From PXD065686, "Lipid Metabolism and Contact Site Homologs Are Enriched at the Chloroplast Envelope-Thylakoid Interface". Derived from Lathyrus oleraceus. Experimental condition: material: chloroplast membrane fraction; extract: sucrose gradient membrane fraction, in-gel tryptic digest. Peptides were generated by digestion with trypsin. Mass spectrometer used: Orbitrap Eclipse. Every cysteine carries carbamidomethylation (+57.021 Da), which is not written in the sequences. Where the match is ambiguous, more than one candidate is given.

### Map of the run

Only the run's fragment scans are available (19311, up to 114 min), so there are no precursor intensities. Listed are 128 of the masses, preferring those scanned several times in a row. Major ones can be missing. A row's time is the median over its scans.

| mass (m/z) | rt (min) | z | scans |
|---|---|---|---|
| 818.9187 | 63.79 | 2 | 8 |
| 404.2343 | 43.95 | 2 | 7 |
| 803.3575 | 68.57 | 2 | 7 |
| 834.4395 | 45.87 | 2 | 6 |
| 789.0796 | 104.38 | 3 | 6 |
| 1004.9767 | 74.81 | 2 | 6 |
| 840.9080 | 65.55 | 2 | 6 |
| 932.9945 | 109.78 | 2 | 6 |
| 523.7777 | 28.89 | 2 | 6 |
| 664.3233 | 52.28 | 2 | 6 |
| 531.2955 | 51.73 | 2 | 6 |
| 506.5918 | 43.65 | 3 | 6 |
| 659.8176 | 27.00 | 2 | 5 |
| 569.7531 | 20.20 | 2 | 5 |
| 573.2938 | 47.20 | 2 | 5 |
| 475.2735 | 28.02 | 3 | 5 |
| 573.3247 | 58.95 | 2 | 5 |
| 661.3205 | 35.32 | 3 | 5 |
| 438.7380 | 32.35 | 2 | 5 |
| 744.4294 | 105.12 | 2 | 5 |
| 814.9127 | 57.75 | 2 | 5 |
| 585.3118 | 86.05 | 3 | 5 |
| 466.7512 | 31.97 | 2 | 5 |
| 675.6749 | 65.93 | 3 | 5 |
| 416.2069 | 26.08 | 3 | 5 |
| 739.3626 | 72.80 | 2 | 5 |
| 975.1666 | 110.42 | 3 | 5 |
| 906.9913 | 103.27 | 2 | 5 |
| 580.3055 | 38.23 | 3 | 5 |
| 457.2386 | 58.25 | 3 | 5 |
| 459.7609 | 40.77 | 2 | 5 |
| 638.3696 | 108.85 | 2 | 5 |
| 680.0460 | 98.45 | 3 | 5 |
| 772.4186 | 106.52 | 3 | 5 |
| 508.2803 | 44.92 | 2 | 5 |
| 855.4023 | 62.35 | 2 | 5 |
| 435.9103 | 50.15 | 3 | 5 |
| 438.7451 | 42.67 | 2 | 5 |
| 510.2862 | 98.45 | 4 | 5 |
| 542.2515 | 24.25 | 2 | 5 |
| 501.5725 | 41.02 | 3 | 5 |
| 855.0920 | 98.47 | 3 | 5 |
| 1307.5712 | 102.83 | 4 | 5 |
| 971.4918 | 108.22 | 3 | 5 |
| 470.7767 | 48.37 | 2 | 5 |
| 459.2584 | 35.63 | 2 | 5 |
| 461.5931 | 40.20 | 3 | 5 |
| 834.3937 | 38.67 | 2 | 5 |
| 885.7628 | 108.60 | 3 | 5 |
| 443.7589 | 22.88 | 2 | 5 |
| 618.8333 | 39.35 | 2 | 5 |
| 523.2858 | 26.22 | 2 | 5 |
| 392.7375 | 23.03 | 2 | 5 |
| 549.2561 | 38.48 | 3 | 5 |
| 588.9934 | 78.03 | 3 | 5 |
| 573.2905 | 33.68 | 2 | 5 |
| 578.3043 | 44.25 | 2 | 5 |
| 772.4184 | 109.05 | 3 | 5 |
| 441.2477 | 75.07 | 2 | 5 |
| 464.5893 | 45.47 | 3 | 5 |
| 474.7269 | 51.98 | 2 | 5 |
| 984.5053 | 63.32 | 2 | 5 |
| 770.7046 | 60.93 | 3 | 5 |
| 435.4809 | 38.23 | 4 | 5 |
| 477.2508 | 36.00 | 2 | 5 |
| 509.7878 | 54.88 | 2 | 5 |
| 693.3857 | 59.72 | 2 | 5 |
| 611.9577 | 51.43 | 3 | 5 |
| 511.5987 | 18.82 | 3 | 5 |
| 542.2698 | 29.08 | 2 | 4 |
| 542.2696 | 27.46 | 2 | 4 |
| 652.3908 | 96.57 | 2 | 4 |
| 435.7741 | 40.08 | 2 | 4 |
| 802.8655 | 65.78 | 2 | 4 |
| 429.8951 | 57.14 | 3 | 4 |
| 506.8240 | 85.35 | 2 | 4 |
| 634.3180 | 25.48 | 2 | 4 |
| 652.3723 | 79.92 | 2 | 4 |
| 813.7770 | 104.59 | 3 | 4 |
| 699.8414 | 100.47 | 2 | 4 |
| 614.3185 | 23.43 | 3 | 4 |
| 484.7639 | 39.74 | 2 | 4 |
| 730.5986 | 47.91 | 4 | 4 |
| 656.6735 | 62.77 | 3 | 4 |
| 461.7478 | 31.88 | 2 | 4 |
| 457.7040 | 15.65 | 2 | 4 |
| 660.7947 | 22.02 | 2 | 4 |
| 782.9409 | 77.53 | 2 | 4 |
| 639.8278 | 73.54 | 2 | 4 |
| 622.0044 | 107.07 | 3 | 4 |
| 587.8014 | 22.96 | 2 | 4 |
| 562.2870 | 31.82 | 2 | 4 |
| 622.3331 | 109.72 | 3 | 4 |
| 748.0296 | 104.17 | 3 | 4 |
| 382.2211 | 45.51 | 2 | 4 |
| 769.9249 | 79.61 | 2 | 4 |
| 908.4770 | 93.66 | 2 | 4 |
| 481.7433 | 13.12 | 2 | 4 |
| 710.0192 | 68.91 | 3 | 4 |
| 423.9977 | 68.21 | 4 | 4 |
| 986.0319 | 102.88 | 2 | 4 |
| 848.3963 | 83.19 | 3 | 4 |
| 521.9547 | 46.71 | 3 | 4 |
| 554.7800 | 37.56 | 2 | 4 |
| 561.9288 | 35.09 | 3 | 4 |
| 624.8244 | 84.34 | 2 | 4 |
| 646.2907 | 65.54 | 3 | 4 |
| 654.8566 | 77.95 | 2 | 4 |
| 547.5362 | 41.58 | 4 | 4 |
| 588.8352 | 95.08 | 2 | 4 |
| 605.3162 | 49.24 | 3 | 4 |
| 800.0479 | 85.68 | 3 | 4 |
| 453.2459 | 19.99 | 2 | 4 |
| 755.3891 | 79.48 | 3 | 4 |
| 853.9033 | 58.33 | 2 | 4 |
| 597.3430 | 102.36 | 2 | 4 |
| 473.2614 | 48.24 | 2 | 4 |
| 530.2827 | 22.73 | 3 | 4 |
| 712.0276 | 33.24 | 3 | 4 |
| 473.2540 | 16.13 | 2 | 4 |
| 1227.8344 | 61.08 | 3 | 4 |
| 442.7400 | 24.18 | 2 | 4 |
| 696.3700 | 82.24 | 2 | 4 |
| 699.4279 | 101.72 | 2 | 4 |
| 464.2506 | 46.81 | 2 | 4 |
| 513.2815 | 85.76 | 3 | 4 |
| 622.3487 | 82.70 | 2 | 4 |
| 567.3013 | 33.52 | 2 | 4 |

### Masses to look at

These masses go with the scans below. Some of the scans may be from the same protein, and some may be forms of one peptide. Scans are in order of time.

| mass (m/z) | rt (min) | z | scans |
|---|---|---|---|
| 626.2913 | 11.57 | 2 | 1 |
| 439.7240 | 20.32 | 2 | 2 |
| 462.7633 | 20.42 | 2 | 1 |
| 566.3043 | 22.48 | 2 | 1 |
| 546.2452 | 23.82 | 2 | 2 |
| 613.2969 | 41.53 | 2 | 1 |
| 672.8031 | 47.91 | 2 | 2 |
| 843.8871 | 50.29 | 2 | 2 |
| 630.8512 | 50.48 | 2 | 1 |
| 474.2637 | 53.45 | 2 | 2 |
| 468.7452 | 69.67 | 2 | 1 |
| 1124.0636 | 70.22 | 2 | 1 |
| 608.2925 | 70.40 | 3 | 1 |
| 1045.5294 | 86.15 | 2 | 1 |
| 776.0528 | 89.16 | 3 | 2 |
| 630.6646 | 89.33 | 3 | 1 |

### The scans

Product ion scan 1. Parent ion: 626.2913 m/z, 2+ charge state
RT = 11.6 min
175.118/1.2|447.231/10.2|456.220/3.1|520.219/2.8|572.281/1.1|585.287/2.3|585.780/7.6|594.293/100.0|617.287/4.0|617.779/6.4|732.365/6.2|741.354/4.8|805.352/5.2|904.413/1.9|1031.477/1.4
ID: RTM(ox)DAVDASGGR
Match confidence: fairly high, 90%
Labelled peaks: 175.118 (y_1) | 447.231 (y_5) | 732.365 (y_8) | 520.219 (b_4) | 805.352 (b_7) | 1031.477 (y_11-CH4SO) | 456.220 (b_4-CH4SO) | 741.354 (b_7-CH4SO) | 594.293 (prec-CH4SO(2+)) | 617.287 (prec-H2O(2+)) | 617.779 (prec-NH3(2+))

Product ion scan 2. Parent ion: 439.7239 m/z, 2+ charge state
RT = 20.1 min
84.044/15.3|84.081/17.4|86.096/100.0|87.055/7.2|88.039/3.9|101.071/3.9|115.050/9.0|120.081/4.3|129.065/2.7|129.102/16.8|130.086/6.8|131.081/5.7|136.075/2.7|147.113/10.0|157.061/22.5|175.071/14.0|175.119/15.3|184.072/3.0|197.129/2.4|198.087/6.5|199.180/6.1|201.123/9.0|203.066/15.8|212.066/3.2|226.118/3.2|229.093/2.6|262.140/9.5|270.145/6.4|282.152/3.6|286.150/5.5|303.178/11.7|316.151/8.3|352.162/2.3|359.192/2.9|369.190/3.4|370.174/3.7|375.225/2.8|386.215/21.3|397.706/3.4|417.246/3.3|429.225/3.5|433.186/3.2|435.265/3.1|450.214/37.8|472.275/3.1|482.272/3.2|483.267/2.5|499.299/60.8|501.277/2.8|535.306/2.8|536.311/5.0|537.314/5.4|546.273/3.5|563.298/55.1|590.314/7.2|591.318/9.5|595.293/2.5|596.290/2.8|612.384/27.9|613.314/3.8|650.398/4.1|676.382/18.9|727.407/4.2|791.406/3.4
ID: SDILM(ox)QR
Match confidence: high, 99%
Labelled peaks: 175.119 (y_1) | 303.178 (y_2) | 450.214 (y_3) | 563.298 (y_4) | 282.152 (y_4(2+)) | 676.382 (y_5) | 791.406 (y_6) | 203.066 (b_2) | 316.151 (b_3) | 286.150 (y_2-NH3) | 386.215 (y_3-CH4SO) | 433.186 (y_3-NH3) | 499.299 (y_4-CH4SO) | 546.273 (y_4-NH3) | 612.384 (y_5-CH4SO) | 727.407 (y_6-CH4SO) | 175.071 (a_2) | 84.044 (immonium Q-NH3) | 86.096 (immonium L/I) | 88.039 (immonium D) | 101.071 (immonium Q)

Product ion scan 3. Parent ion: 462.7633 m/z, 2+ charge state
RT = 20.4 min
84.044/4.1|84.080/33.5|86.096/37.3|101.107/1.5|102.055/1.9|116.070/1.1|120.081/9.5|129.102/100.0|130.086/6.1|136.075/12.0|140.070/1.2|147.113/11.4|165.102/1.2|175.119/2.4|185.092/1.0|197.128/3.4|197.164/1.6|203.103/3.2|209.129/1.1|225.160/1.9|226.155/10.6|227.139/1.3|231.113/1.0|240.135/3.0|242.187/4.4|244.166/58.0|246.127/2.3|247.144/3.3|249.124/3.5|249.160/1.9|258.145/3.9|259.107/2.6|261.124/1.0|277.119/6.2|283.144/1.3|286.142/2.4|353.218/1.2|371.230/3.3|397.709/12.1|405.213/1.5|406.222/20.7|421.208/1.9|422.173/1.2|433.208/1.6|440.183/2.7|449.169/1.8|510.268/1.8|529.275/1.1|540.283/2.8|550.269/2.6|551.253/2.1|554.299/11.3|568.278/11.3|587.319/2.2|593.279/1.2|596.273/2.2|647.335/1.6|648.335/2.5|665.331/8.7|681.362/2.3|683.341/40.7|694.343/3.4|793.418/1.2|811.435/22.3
ID: IKEFYPK
Match confidence: high, 99%
Labelled peaks: 147.113 (y_1) | 244.166 (y_2) | 554.299 (y_4) | 683.341 (y_5) | 811.435 (y_6) | 406.222 (y_6(2+)) | 242.187 (b_2) | 371.230 (b_3) | 681.362 (b_5) | 129.102 (y_1-H2O) | 130.086 (y_1-NH3) | 226.155 (y_2-H2O) | 227.139 (y_2-NH3) | 665.331 (y_5-H2O) | 793.418 (y_6-H2O) | 397.709 (y_6-NH3(2+)) | 225.160 (b_2-NH3) | 353.218 (b_3-H2O) | 240.135 (int KE-H2O) | 249.124 (int EF-CO) | 258.145 (int KE) | 259.107 (int EF-H2O) | 261.124 (int YP) | 277.119 (int EF) | 405.213 (int KEF) | 422.173 (int EFY-H2O) | 440.183 (int EFY) | 568.278 (int KEFY) | 84.044 (immonium E-H2O) | 84.080 (immonium K-NH3) | 86.096 (immonium L/I) | 101.107 (immonium K) | 102.055 (immonium E) | 120.081 (immonium F) | 136.075 (immonium Y)

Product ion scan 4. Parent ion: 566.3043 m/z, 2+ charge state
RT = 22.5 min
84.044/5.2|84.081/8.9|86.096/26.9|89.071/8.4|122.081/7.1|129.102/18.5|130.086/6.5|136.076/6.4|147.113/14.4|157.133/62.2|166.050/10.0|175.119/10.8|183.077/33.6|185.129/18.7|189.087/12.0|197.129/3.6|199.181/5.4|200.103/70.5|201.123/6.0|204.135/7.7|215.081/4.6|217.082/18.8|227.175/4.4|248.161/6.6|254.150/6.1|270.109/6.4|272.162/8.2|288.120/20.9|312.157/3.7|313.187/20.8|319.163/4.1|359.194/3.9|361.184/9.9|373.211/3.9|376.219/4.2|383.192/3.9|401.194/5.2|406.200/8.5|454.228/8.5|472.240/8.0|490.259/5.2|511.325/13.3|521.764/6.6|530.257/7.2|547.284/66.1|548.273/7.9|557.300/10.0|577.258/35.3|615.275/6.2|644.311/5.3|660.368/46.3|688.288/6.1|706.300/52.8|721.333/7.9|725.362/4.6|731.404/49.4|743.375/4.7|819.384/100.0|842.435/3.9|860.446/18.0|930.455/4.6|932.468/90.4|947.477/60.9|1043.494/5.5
ID: ALSEAIGNQTK
Match confidence: high, 99%
Labelled peaks: 147.113 (y_1) | 248.161 (y_2) | 376.219 (y_3) | 490.259 (y_4) | 547.284 (y_5) | 660.368 (y_6) | 731.404 (y_7) | 860.446 (y_8) | 947.477 (y_9) | 185.129 (b_2) | 272.162 (b_3) | 472.240 (b_5) | 129.102 (y_1-H2O) | 130.086 (y_1-NH3) | 359.194 (y_3-NH3) | 530.257 (y_5-NH3) | 842.435 (y_8-H2O) | 930.455 (y_9-NH3) | 254.150 (b_3-H2O) | 383.192 (b_4-H2O) | 454.228 (b_5-H2O) | 157.133 (a_2) | 557.300 (prec-H2O(2+)) | 189.087 (int SE-CO) | 201.123 (int LS) | 217.082 (int SE) | 270.109 (int SEA-H2O) | 288.120 (int SEA) | 84.044 (immonium E-H2O) | 84.081 (immonium K-NH3) | 86.096 (immonium L/I)

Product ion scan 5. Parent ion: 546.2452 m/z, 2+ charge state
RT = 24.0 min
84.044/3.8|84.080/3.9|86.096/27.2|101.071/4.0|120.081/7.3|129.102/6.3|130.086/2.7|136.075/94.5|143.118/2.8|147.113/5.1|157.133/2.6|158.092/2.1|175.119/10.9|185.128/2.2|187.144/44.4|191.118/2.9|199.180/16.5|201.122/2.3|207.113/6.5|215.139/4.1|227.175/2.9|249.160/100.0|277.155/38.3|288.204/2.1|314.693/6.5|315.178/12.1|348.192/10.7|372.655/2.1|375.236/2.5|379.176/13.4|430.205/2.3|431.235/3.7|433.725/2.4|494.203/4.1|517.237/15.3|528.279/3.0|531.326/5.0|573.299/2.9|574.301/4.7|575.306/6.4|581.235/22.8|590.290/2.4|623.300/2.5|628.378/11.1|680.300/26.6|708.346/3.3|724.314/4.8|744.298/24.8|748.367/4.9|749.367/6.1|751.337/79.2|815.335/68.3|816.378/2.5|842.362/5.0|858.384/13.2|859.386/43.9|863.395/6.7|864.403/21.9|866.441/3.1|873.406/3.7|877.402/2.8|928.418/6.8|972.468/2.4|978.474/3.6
ID: YLAYSDGM(ox)R
Match confidence: high, 99%
Labelled peaks: 175.119 (y_1) | 379.176 (y_3) | 494.203 (y_4) | 581.235 (y_5) | 744.298 (y_6) | 372.655 (y_6(2+)) | 815.335 (y_7) | 928.418 (y_8) | 277.155 (b_2) | 348.192 (b_3) | 158.092 (y_1-NH3) | 315.178 (y_3-CH4SO) | 430.205 (y_4-CH4SO) | 517.237 (y_5-CH4SO) | 680.300 (y_6-CH4SO) | 751.337 (y_7-CH4SO) | 249.160 (a_2) | 157.133 (int LA-CO) | 185.128 (int LA) | 86.096 (immonium L/I) | 136.075 (immonium Y)

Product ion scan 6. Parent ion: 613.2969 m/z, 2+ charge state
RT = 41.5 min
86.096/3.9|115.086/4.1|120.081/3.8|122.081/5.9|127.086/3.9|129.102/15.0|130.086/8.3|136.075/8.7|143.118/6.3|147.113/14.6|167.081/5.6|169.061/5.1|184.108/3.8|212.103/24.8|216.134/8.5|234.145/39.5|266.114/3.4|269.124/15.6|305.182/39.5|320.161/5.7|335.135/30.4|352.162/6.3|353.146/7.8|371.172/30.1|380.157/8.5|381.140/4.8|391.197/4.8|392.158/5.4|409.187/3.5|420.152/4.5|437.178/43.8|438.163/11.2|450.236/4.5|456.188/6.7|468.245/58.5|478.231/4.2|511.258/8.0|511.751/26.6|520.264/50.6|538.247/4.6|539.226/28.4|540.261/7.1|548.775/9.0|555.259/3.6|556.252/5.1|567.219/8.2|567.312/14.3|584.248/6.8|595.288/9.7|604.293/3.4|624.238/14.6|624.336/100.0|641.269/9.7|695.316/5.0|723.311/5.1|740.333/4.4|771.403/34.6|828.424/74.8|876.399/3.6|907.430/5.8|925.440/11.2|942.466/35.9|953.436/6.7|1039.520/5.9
ID: EGPNGFGVYASK
Match confidence: high, 99%
Labelled peaks: 147.113 (y_1) | 234.145 (y_2) | 305.182 (y_3) | 468.245 (y_4) | 567.312 (y_5) | 624.336 (y_6) | 771.403 (y_7) | 828.424 (y_8) | 942.466 (y_9) | 1039.520 (y_10) | 520.264 (y_10(2+)) | 548.775 (y_11(2+)) | 129.102 (y_1-H2O) | 130.086 (y_1-NH3) | 216.134 (y_2-H2O) | 450.236 (y_4-H2O) | 925.440 (y_9-NH3) | 511.258 (y_10-H2O(2+)) | 511.751 (y_10-NH3(2+)) | 540.261 (y_11-NH3(2+)) | 169.061 (b_2-H2O) | 266.114 (b_3-H2O) | 380.157 (b_4-H2O) | 381.140 (b_4-NH3) | 437.178 (b_5-H2O) | 438.163 (b_5-NH3) | 584.248 (b_6-H2O) | 641.269 (b_7-H2O) | 740.333 (b_8-H2O) | 604.293 (prec-H2O(2+)) | 184.108 (int PN-CO) | 212.103 (int PN) | 269.124 (int GPN) | 320.161 (int GVY) | 391.197 (int GVYA) | 120.081 (immonium F) | 136.075 (immonium Y)

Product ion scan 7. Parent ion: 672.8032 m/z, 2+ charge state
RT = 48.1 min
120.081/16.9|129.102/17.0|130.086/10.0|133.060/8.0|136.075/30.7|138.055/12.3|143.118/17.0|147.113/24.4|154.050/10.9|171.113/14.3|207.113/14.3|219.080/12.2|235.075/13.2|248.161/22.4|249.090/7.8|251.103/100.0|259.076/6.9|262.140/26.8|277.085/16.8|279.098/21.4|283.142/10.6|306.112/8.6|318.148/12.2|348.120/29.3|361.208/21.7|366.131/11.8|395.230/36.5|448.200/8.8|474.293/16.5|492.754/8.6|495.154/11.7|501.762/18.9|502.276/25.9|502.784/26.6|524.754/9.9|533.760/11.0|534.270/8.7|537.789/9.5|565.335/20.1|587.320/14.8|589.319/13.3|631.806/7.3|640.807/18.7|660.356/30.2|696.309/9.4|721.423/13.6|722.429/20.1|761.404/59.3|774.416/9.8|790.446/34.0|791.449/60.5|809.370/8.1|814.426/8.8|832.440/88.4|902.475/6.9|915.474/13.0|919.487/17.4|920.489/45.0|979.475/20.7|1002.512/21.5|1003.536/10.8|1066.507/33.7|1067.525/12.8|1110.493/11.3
ID: DYSM(ox)ATADIVDK
Match confidence: high, 99%
Labelled peaks: 147.113 (y_1) | 262.140 (y_2) | 361.208 (y_3) | 474.293 (y_4) | 589.319 (y_5) | 660.356 (y_6) | 761.404 (y_7) | 832.440 (y_8) | 979.475 (y_9) | 1066.507 (y_10) | 533.760 (y_10(2+)) | 279.098 (b_2) | 366.131 (b_3) | 129.102 (y_1-H2O) | 130.086 (y_1-NH3) | 814.426 (y_8-H2O) | 915.474 (y_9-CH4SO) | 1002.512 (y_10-CH4SO) | 501.762 (y_10-CH4SO(2+)) | 524.754 (y_10-H2O(2+)) | 348.120 (b_3-H2O) | 495.154 (b_4-H2O) | 251.103 (a_2) | 640.807 (prec-CH4SO(2+)) | 219.080 (int M(ox)A) | 235.075 (int SM(ox)) | 306.112 (int SM(ox)A) | 136.075 (immonium Y)

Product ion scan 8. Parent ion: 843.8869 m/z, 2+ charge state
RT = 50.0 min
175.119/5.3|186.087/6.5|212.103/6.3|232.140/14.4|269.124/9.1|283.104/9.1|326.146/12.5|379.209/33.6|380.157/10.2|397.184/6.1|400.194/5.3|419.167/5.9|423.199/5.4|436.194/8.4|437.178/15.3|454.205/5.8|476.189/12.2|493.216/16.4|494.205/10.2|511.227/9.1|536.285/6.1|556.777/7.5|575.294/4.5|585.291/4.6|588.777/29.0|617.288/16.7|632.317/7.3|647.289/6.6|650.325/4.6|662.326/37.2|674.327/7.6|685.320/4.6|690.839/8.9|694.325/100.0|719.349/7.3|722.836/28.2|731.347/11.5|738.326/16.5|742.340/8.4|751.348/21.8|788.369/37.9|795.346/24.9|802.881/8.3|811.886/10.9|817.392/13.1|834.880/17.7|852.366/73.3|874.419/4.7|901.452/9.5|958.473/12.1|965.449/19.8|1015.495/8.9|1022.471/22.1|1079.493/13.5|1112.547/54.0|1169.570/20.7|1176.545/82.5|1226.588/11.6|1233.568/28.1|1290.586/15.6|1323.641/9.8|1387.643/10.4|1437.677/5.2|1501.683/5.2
ID: GQGGPGGPGGLGGPM(ox)DFGR
Match confidence: fairly high, 90%
Close rivals: QGGGPGGPGGLGGPM(ox)DFGR, very low, 5%
The order of two neighbouring residues is in doubt.
Labelled peaks (best match): 175.119 (y_1) | 232.140 (y_2) | 379.209 (y_3) | 738.326 (y_6) | 795.346 (y_7) | 852.366 (y_8) | 965.449 (y_9) | 1022.471 (y_10) | 1079.493 (y_11) | 1176.545 (y_12) | 588.777 (y_12(2+)) | 1233.568 (y_13) | 617.288 (y_13(2+)) | 1290.586 (y_14) | 1387.643 (y_15) | 694.325 (y_15(2+)) | 722.836 (y_16(2+)) | 1501.683 (y_17) | 751.348 (y_17(2+)) | 186.087 (b_2) | 397.184 (b_5) | 454.205 (b_6) | 511.227 (b_7) | 674.327 (y_6-CH4SO) | 731.347 (y_7-CH4SO) | 788.369 (y_8-CH4SO) | 901.452 (y_9-CH4SO) | 958.473 (y_10-CH4SO) | 1015.495 (y_11-CH4SO) | 1112.547 (y_12-CH4SO) | 556.777 (y_12-CH4SO(2+)) | 1169.570 (y_13-CH4SO) | 585.291 (y_13-CH4SO(2+)) | 1226.588 (y_14-CH4SO) | 1323.641 (y_15-CH4SO) | 662.326 (y_15-CH4SO(2+)) | 685.320 (y_15-H2O(2+)) | 690.839 (y_16-CH4SO(2+)) | 719.349 (y_17-CH4SO(2+)) | 742.340 (y_17-H2O(2+)) | 283.104 (b_4-NH3) | 380.157 (b_5-NH3) | 436.194 (b_6-H2O) | 437.178 (b_6-NH3) | 493.216 (b_7-H2O) | 647.289 (b_9-H2O) | 817.392 (b_11-H2O) | 874.419 (b_12-H2O) | 811.886 (prec-CH4SO(2+)) | 834.880 (prec-H2O(2+)) | 212.103 (int GGP) | 269.124 (int GGPG) | 423.199 (int PGGPGG)

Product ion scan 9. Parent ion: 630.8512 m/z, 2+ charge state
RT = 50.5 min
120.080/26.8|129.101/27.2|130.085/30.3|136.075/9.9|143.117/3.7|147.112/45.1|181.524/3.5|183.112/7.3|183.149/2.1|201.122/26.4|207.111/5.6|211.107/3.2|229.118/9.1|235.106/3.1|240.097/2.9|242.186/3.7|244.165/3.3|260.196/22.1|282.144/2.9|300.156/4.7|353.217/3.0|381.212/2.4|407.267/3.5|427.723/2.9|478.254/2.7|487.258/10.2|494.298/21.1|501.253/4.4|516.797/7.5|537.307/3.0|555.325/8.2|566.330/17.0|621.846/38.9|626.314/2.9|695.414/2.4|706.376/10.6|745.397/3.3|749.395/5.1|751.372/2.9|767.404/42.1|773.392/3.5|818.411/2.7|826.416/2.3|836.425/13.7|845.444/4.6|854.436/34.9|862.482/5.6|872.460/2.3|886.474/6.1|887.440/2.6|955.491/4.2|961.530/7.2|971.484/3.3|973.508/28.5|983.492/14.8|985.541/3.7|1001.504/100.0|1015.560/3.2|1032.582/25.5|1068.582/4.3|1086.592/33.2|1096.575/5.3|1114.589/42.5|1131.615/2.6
ID: EVAVRPDSFIK
Match confidence: high, 99%
Labelled peaks: 147.112 (y_1) | 260.196 (y_2) | 407.267 (y_3) | 494.298 (y_4) | 706.376 (y_6) | 862.482 (y_7) | 1032.582 (y_9) | 516.797 (y_9(2+)) | 566.330 (y_10(2+)) | 229.118 (b_2) | 300.156 (b_3) | 555.325 (b_5) | 767.404 (b_7) | 854.436 (b_8) | 427.723 (b_8(2+)) | 1001.504 (b_9) | 501.253 (b_9(2+)) | 1114.589 (b_10) | 129.101 (y_1-H2O) | 130.085 (y_1-NH3) | 242.186 (y_2-H2O) | 845.444 (y_7-NH3) | 1015.560 (y_9-NH3) | 211.107 (b_2-H2O) | 282.144 (b_3-H2O) | 381.212 (b_4-H2O) | 749.395 (b_7-H2O) | 836.425 (b_8-H2O) | 983.492 (b_9-H2O) | 1096.575 (b_10-H2O) | 201.122 (a_2) | 973.508 (a_9) | 1086.592 (a_10) | 621.846 (prec-H2O(2+)) | 207.111 (int SF-CO) | 235.106 (int SF) | 120.080 (immonium F)

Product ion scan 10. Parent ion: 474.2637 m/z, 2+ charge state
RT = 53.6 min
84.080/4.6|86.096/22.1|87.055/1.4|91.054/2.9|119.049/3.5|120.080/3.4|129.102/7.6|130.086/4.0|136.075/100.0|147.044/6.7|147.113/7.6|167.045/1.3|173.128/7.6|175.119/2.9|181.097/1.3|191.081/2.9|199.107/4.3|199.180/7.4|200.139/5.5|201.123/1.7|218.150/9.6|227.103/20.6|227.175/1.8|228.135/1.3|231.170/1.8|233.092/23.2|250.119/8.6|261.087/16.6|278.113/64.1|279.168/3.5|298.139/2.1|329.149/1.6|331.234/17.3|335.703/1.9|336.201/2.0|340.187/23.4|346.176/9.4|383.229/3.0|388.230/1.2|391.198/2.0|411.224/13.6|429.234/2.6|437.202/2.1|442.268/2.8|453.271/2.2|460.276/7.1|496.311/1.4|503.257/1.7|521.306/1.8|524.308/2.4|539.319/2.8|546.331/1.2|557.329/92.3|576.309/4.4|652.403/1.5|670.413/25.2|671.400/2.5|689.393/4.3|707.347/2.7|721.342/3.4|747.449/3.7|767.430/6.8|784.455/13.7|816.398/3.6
ID: YNIPELAK
Match confidence: high, 99%
Labelled peaks: 147.113 (y_1) | 218.150 (y_2) | 331.234 (y_3) | 460.276 (y_4) | 557.329 (y_5) | 279.168 (y_5(2+)) | 670.413 (y_6) | 784.455 (y_7) | 278.113 (b_2) | 391.198 (b_3) | 129.102 (y_1-H2O) | 130.086 (y_1-NH3) | 200.139 (y_2-H2O) | 201.123 (y_2-NH3) | 442.268 (y_4-H2O) | 539.319 (y_5-H2O) | 652.403 (y_6-H2O) | 767.430 (y_7-NH3) | 261.087 (b_2-NH3) | 250.119 (a_2) | 199.107 (int PE-CO) | 227.103 (int PE) | 228.135 (int NI) | 340.187 (int IPE) | 411.224 (int PELA) | 453.271 (int IPEL) | 84.080 (immonium K-NH3) | 86.096 (immonium L/I) | 87.055 (immonium N) | 136.075 (immonium Y)

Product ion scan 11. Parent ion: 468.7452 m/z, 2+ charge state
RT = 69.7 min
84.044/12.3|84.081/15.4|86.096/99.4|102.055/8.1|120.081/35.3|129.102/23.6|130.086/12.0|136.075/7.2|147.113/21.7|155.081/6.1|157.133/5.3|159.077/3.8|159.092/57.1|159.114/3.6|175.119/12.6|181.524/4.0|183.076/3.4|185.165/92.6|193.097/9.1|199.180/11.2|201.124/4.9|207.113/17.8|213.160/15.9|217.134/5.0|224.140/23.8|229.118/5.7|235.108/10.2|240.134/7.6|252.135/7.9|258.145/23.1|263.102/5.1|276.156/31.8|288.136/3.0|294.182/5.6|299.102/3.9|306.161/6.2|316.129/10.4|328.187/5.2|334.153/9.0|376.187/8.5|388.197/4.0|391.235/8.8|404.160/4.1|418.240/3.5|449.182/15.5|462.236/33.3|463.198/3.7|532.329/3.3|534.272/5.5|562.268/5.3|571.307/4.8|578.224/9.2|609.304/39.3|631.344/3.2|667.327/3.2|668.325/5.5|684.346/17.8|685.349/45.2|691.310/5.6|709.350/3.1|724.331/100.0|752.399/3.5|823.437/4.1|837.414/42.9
ID: VLDFWEK
Match confidence: high, 99%
Labelled peaks: 147.113 (y_1) | 276.156 (y_2) | 462.236 (y_3) | 609.304 (y_4) | 724.331 (y_5) | 837.414 (y_6) | 213.160 (b_2) | 328.187 (b_3) | 129.102 (y_1-H2O) | 130.086 (y_1-NH3) | 258.145 (y_2-H2O) | 185.165 (a_2) | 201.124 (int LD-CO) | 229.118 (int LD) | 235.108 (int DF-CO) | 263.102 (int DF) | 288.136 (int WE-CO) | 306.161 (int FW-CO) | 316.129 (int WE) | 334.153 (int FW) | 376.187 (int LDF) | 449.182 (int DFW) | 463.198 (int FWE) | 562.268 (int LDFW) | 578.224 (int DFWE) | 84.044 (immonium E-H2O) | 84.081 (immonium K-NH3) | 86.096 (immonium L/I) | 102.055 (immonium E) | 120.081 (immonium F) | 159.092 (immonium W)

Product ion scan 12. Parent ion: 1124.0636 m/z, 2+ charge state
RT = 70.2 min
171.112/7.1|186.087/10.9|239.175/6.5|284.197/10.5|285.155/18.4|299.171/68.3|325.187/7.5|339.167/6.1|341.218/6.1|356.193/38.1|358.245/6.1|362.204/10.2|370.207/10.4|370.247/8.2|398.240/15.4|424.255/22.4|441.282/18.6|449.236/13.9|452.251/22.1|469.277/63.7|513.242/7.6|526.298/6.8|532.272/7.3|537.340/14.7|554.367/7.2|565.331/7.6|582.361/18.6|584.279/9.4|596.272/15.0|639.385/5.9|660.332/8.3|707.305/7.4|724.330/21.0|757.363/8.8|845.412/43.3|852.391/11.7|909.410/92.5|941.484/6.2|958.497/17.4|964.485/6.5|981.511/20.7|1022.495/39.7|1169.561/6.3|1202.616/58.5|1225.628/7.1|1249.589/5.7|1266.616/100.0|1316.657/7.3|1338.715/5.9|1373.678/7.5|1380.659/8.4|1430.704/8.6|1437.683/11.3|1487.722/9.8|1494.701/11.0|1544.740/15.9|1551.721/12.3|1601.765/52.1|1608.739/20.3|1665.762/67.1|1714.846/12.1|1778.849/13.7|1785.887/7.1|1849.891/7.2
ID: IGQVAIGGGGGNPFLGQQM(ox)SSQK
Match confidence: high, 99%
Labelled peaks: 362.204 (y_3) | 449.236 (y_4) | 596.272 (y_5) | 724.330 (y_6) | 852.391 (y_7) | 909.410 (y_8) | 1022.495 (y_9) | 1169.561 (y_10) | 1266.616 (y_11) | 1380.659 (y_12) | 1437.683 (y_13) | 1494.701 (y_14) | 1551.721 (y_15) | 1608.739 (y_16) | 1665.762 (y_17) | 1778.849 (y_18) | 1849.891 (y_19) | 171.112 (b_2) | 299.171 (b_3) | 398.240 (b_4) | 469.277 (b_5) | 582.361 (b_6) | 639.385 (b_7) | 981.511 (b_12) | 1225.628 (b_14) | 1338.715 (b_15) | 532.272 (y_5-CH4SO) | 660.332 (y_6-CH4SO) | 707.305 (y_6-NH3) | 845.412 (y_8-CH4SO) | 958.497 (y_9-CH4SO) | 1202.616 (y_11-CH4SO) | 1249.589 (y_11-NH3) | 1316.657 (y_12-CH4SO) | 1373.678 (y_13-CH4SO) | 1430.704 (y_14-CH4SO) | 1487.722 (y_15-CH4SO) | 1544.740 (y_16-CH4SO) | 1601.765 (y_17-CH4SO) | 1714.846 (y_18-CH4SO) | 1785.887 (y_19-CH4SO) | 452.251 (b_5-NH3) | 565.331 (b_6-NH3) | 964.485 (b_12-NH3) | 370.247 (a_4) | 441.282 (a_5) | 554.367 (a_6) | 186.087 (int GQ) | 284.197 (int VAI) | 285.155 (int GQV) | 341.218 (int VAIG) | 356.193 (int GQVA)

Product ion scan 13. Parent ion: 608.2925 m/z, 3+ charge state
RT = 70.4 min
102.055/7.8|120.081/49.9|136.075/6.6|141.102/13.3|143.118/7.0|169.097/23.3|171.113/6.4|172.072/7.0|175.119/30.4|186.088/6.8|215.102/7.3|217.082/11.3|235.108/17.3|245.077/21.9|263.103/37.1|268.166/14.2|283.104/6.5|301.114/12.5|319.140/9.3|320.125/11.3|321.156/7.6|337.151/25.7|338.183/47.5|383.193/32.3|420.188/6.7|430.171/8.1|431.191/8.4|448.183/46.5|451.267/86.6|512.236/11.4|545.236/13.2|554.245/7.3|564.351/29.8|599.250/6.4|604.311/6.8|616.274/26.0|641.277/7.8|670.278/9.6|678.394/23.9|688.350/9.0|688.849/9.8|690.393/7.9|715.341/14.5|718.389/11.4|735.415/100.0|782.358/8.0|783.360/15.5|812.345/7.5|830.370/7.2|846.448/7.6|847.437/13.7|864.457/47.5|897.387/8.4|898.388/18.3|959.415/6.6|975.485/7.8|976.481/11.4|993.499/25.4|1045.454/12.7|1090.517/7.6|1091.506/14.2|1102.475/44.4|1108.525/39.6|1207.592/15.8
ID: FDGQPAVDEEGNILYR
Match confidence: high, 99%
Labelled peaks: 175.119 (y_1) | 338.183 (y_2) | 451.267 (y_3) | 564.351 (y_4) | 678.394 (y_5) | 735.415 (y_6) | 864.457 (y_7) | 993.499 (y_8) | 1108.525 (y_9) | 1207.592 (y_10) | 688.350 (y_12(2+)) | 263.103 (b_2) | 320.125 (b_3) | 448.183 (b_4) | 545.236 (b_5) | 616.274 (b_6) | 715.341 (b_7) | 830.370 (b_8) | 959.415 (b_9) | 321.156 (y_2-NH3) | 718.389 (y_6-NH3) | 846.448 (y_7-H2O) | 847.437 (y_7-NH3) | 975.485 (y_8-H2O) | 976.481 (y_8-NH3) | 1090.517 (y_9-H2O) | 1091.506 (y_9-NH3) | 430.171 (b_4-H2O) | 599.250 (b_6-NH3) | 235.108 (a_2) | 420.188 (a_4) | 141.102 (int PA-CO) | 143.118 (int AV-CO) | 169.097 (int PA) | 171.113 (int AV) | 172.072 (int GN) | 186.088 (int GQ) | 215.102 (int VD) | 217.082 (int DE-CO) | 245.077 (int DE) | 268.166 (int PAV) | 301.114 (int DGQ) | 383.193 (int PAVD) | 512.236 (int PAVDE) | 641.277 (int PAVDEE) | 102.055 (immonium E) | 120.081 (immonium F) | 136.075 (immonium Y) | 688.849 (y_12(2+) isotope)

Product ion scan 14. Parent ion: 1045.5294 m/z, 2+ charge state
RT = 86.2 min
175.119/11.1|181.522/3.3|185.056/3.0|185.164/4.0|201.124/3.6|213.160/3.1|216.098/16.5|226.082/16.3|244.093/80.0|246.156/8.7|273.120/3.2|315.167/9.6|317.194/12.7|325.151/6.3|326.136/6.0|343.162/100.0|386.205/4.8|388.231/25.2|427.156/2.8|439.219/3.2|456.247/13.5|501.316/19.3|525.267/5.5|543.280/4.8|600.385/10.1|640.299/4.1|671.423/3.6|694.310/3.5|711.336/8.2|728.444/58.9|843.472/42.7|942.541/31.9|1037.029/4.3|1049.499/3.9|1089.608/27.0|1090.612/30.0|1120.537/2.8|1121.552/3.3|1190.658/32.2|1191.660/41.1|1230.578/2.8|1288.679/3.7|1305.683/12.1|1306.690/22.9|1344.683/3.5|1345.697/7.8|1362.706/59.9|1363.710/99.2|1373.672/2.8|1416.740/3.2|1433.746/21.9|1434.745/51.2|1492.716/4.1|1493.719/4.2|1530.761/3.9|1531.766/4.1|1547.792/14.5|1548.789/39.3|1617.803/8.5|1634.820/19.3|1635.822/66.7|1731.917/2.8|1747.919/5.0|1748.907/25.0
ID: NEVLSNAGDTFVDGAVIAAAR
Match confidence: high, 99%
Labelled peaks: 175.119 (y_1) | 246.156 (y_2) | 317.194 (y_3) | 388.231 (y_4) | 501.316 (y_5) | 600.385 (y_6) | 671.423 (y_7) | 728.444 (y_8) | 843.472 (y_9) | 942.541 (y_10) | 1089.608 (y_11) | 1190.658 (y_12) | 1305.683 (y_13) | 1362.706 (y_14) | 1433.746 (y_15) | 1547.792 (y_16) | 1634.820 (y_17) | 1747.919 (y_18) | 244.093 (b_2) | 343.162 (b_3) | 456.247 (b_4) | 543.280 (b_5) | 1344.683 (y_14-H2O) | 1530.761 (y_16-NH3) | 1617.803 (y_17-NH3) | 226.082 (b_2-H2O) | 325.151 (b_3-H2O) | 326.136 (b_3-NH3) | 439.219 (b_4-NH3) | 525.267 (b_5-H2O) | 640.299 (b_6-NH3) | 711.336 (b_7-NH3) | 1230.578 (b_12-NH3) | 216.098 (a_2) | 315.167 (a_3) | 1037.029 (prec-NH3(2+)) | 185.164 (int VL-CO) | 201.124 (int LS) | 213.160 (int VL) | 273.120 (int SNA) | 386.205 (int LSNA) | 1090.612 (y_11 isotope) | 1191.660 (y_12 isotope) | 1363.710 (y_14 isotope) | 1531.766 (y_16-NH3 isotope)

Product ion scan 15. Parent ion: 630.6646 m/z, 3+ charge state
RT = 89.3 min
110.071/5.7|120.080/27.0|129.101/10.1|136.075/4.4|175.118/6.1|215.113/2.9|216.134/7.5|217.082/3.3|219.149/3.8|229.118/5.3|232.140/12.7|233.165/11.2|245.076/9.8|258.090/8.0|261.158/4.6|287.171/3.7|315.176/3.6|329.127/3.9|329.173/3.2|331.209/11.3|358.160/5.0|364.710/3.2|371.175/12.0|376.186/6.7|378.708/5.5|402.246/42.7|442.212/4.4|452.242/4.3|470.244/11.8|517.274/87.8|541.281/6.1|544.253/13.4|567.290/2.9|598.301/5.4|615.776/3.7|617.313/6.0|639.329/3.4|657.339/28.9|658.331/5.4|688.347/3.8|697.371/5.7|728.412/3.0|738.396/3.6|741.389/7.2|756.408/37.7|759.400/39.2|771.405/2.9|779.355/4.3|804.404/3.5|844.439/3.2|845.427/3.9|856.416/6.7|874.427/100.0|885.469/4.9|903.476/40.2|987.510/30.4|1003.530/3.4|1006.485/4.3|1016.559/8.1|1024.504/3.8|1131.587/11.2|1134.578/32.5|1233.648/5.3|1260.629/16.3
ID: SKAPCIVFIDEIDAVGR
Match confidence: high, 99%
Labelled peaks: 175.118 (y_1) | 232.140 (y_2) | 331.209 (y_3) | 402.246 (y_4) | 517.274 (y_5) | 759.400 (y_7) | 874.427 (y_8) | 987.510 (y_9) | 1134.578 (y_10) | 1233.648 (y_11) | 216.134 (b_2) | 287.171 (b_3) | 544.253 (b_5) | 657.339 (b_6) | 329.173 (b_6(2+)) | 756.408 (b_7) | 378.708 (b_7(2+)) | 903.476 (b_8) | 452.242 (b_8(2+)) | 1016.559 (b_9) | 1131.587 (b_10) | 1260.629 (b_11) | 215.113 (y_2-NH3) | 741.389 (y_7-H2O) | 856.416 (y_8-H2O) | 639.329 (b_6-H2O) | 738.396 (b_7-H2O) | 885.469 (b_8-H2O) | 728.412 (a_7) | 217.082 (int DE-CO) | 229.118 (int ID) | 233.165 (int FI-CO) | 245.076 (int DE) | 258.090 (int PC) | 261.158 (int FI) | 329.127 (int APC) | 358.160 (int IDE) | 371.175 (int PCI) | 376.186 (int FID) | 442.212 (int APCI) | 470.244 (int PCIV) | 617.313 (int PCIVF) | 120.080 (immonium F)

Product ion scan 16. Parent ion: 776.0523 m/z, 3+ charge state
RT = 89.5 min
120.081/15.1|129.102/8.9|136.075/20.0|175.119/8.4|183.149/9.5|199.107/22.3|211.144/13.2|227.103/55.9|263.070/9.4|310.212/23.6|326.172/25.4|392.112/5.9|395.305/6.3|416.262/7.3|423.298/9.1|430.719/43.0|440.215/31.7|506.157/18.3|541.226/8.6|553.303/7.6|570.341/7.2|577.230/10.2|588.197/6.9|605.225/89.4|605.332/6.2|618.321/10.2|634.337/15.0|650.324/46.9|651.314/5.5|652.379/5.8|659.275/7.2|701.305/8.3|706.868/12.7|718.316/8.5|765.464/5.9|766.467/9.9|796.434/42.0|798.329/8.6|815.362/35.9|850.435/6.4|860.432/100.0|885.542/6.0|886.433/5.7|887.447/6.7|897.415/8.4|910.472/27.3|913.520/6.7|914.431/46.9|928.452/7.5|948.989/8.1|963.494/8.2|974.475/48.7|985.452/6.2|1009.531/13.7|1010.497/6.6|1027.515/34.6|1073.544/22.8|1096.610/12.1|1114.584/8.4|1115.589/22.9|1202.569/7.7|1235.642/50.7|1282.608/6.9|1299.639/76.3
ID: M(ox)DENVPLVIPEVNPEAM(ox)AGIR
Match confidence: high, 99%
Labelled peaks: 175.119 (y_1) | 416.262 (y_4) | 634.337 (y_6) | 860.432 (y_8) | 430.719 (y_8(2+)) | 974.475 (y_9) | 1073.544 (y_10) | 1299.639 (y_12) | 650.324 (y_12(2+)) | 706.868 (y_13(2+)) | 263.070 (b_2) | 392.112 (b_3) | 506.157 (b_4) | 605.225 (b_5) | 815.362 (b_7) | 914.431 (b_8) | 1027.515 (b_9) | 570.341 (y_6-CH4SO) | 796.434 (y_8-CH4SO) | 910.472 (y_9-CH4SO) | 1235.642 (y_12-CH4SO) | 1282.608 (y_12-NH3) | 618.321 (y_12-CH4SO(2+)) | 541.226 (b_5-CH4SO) | 588.197 (b_5-NH3) | 798.329 (b_7-NH3) | 850.435 (b_8-CH4SO) | 1010.497 (b_9-NH3) | 577.230 (a_5) | 886.433 (a_8) | 183.149 (int PL-CO) | 199.107 (int PE-CO) | 211.144 (int PL) | 227.103 (int PE) | 310.212 (int VPL) | 326.172 (int PEV) | 423.298 (int PLVI) | 440.215 (int ENVP)

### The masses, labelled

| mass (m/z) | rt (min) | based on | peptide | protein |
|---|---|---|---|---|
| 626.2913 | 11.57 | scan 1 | RTM(ox)DAVDASGGR | Iron-sulfur cluster biosynthesis family protein (A0A9D4Y1R8) |
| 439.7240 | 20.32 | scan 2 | SDILM(ox)QR | Protein PLASTID TRANSCRIPTIONALLY ACTIVE 14 (A0A9D5BM73) |
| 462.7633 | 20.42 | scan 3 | IKEFYPK | AB hydrolase-1 domain-containing protein (A0A9D5AN98) |
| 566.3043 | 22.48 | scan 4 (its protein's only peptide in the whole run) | ALSEAIGNQTK | GTP-binding protein BRASSINAZOLE INSENSITIVE PALE GREEN 2 (A0A9D4XYV8) (rests on one peptide) |
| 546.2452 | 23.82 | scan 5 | YLAYSDGM(ox)R | Bifunctional nuclease 1 (A0A9D5ACI1) |
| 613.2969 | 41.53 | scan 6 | EGPNGFGVYASK | Protein PLASTID TRANSCRIPTIONALLY ACTIVE 14 (A0A9D5BM73) |
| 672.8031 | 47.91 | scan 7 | DYSM(ox)ATADIVDK | AAA+ ATPase domain-containing protein (A0A9D5A987) |
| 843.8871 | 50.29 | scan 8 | GQGGPGGPGGLGGPM(ox)DFGR | AAA+ ATPase domain-containing protein (A0A9D5A987) |
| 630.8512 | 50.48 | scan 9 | EVAVRPDSFIK | Iron-sulfur cluster biosynthesis family protein (A0A9D4Y1R8) |
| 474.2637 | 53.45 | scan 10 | YNIPELAK | AB hydrolase-1 domain-containing protein (A0A9D5AN98) |
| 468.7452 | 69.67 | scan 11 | VLDFWEK | Protein PLASTID TRANSCRIPTIONALLY ACTIVE 14 (A0A9D5BM73) |
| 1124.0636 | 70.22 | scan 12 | IGQVAIGGGGGNPFLGQQM(ox)SSQK | AAA+ ATPase domain-containing protein (A0A9D5A987) |
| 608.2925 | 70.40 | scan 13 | FDGQPAVDEEGNILYR | Iron-sulfur cluster biosynthesis family protein (A0A9D4Y1R8) |
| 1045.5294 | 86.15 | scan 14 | NEVLSNAGDTFVDGAVIAAAR | Protein PLASTID TRANSCRIPTIONALLY ACTIVE 14 (A0A9D5BM73) |
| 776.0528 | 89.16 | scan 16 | M(ox)DENVPLVIPEVNPEAM(ox)AGIR | aspartate-semialdehyde dehydrogenase (A0A9D4VFF3) |
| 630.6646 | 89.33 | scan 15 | SKAPCIVFIDEIDAVGR | AAA+ ATPase domain-containing protein (A0A9D5A987) |

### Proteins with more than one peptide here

- Scans 1, 9 and 13: 3 peptides of Iron-sulfur cluster biosynthesis family protein (KIW84_035019, A0A9D4Y1R8). These scans cover residues 77-88, 311-326 and 397-407 of its 512 residues.
- Scans 2, 6, 11 and 14: 4 peptides of Protein PLASTID TRANSCRIPTIONALLY ACTIVE 14 (KIW84_014193, A0A9D5BM73). These scans cover residues 95-106, 222-228, 328-334 and 376-396 of its 482 residues.
- Scans 3 and 10: 2 peptides of AB hydrolase-1 domain-containing protein (KIW84_042865, A0A9D5AN98). These scans cover residues 119-126 and 330-336 of its 376 residues.
- Scans 7, 8, 12 and 15: 4 peptides of AAA+ ATPase domain-containing protein (KIW84_050337, A0A9D5A987). These scans cover residues 225-243, 349-365 and 623-657 of its 713 residues.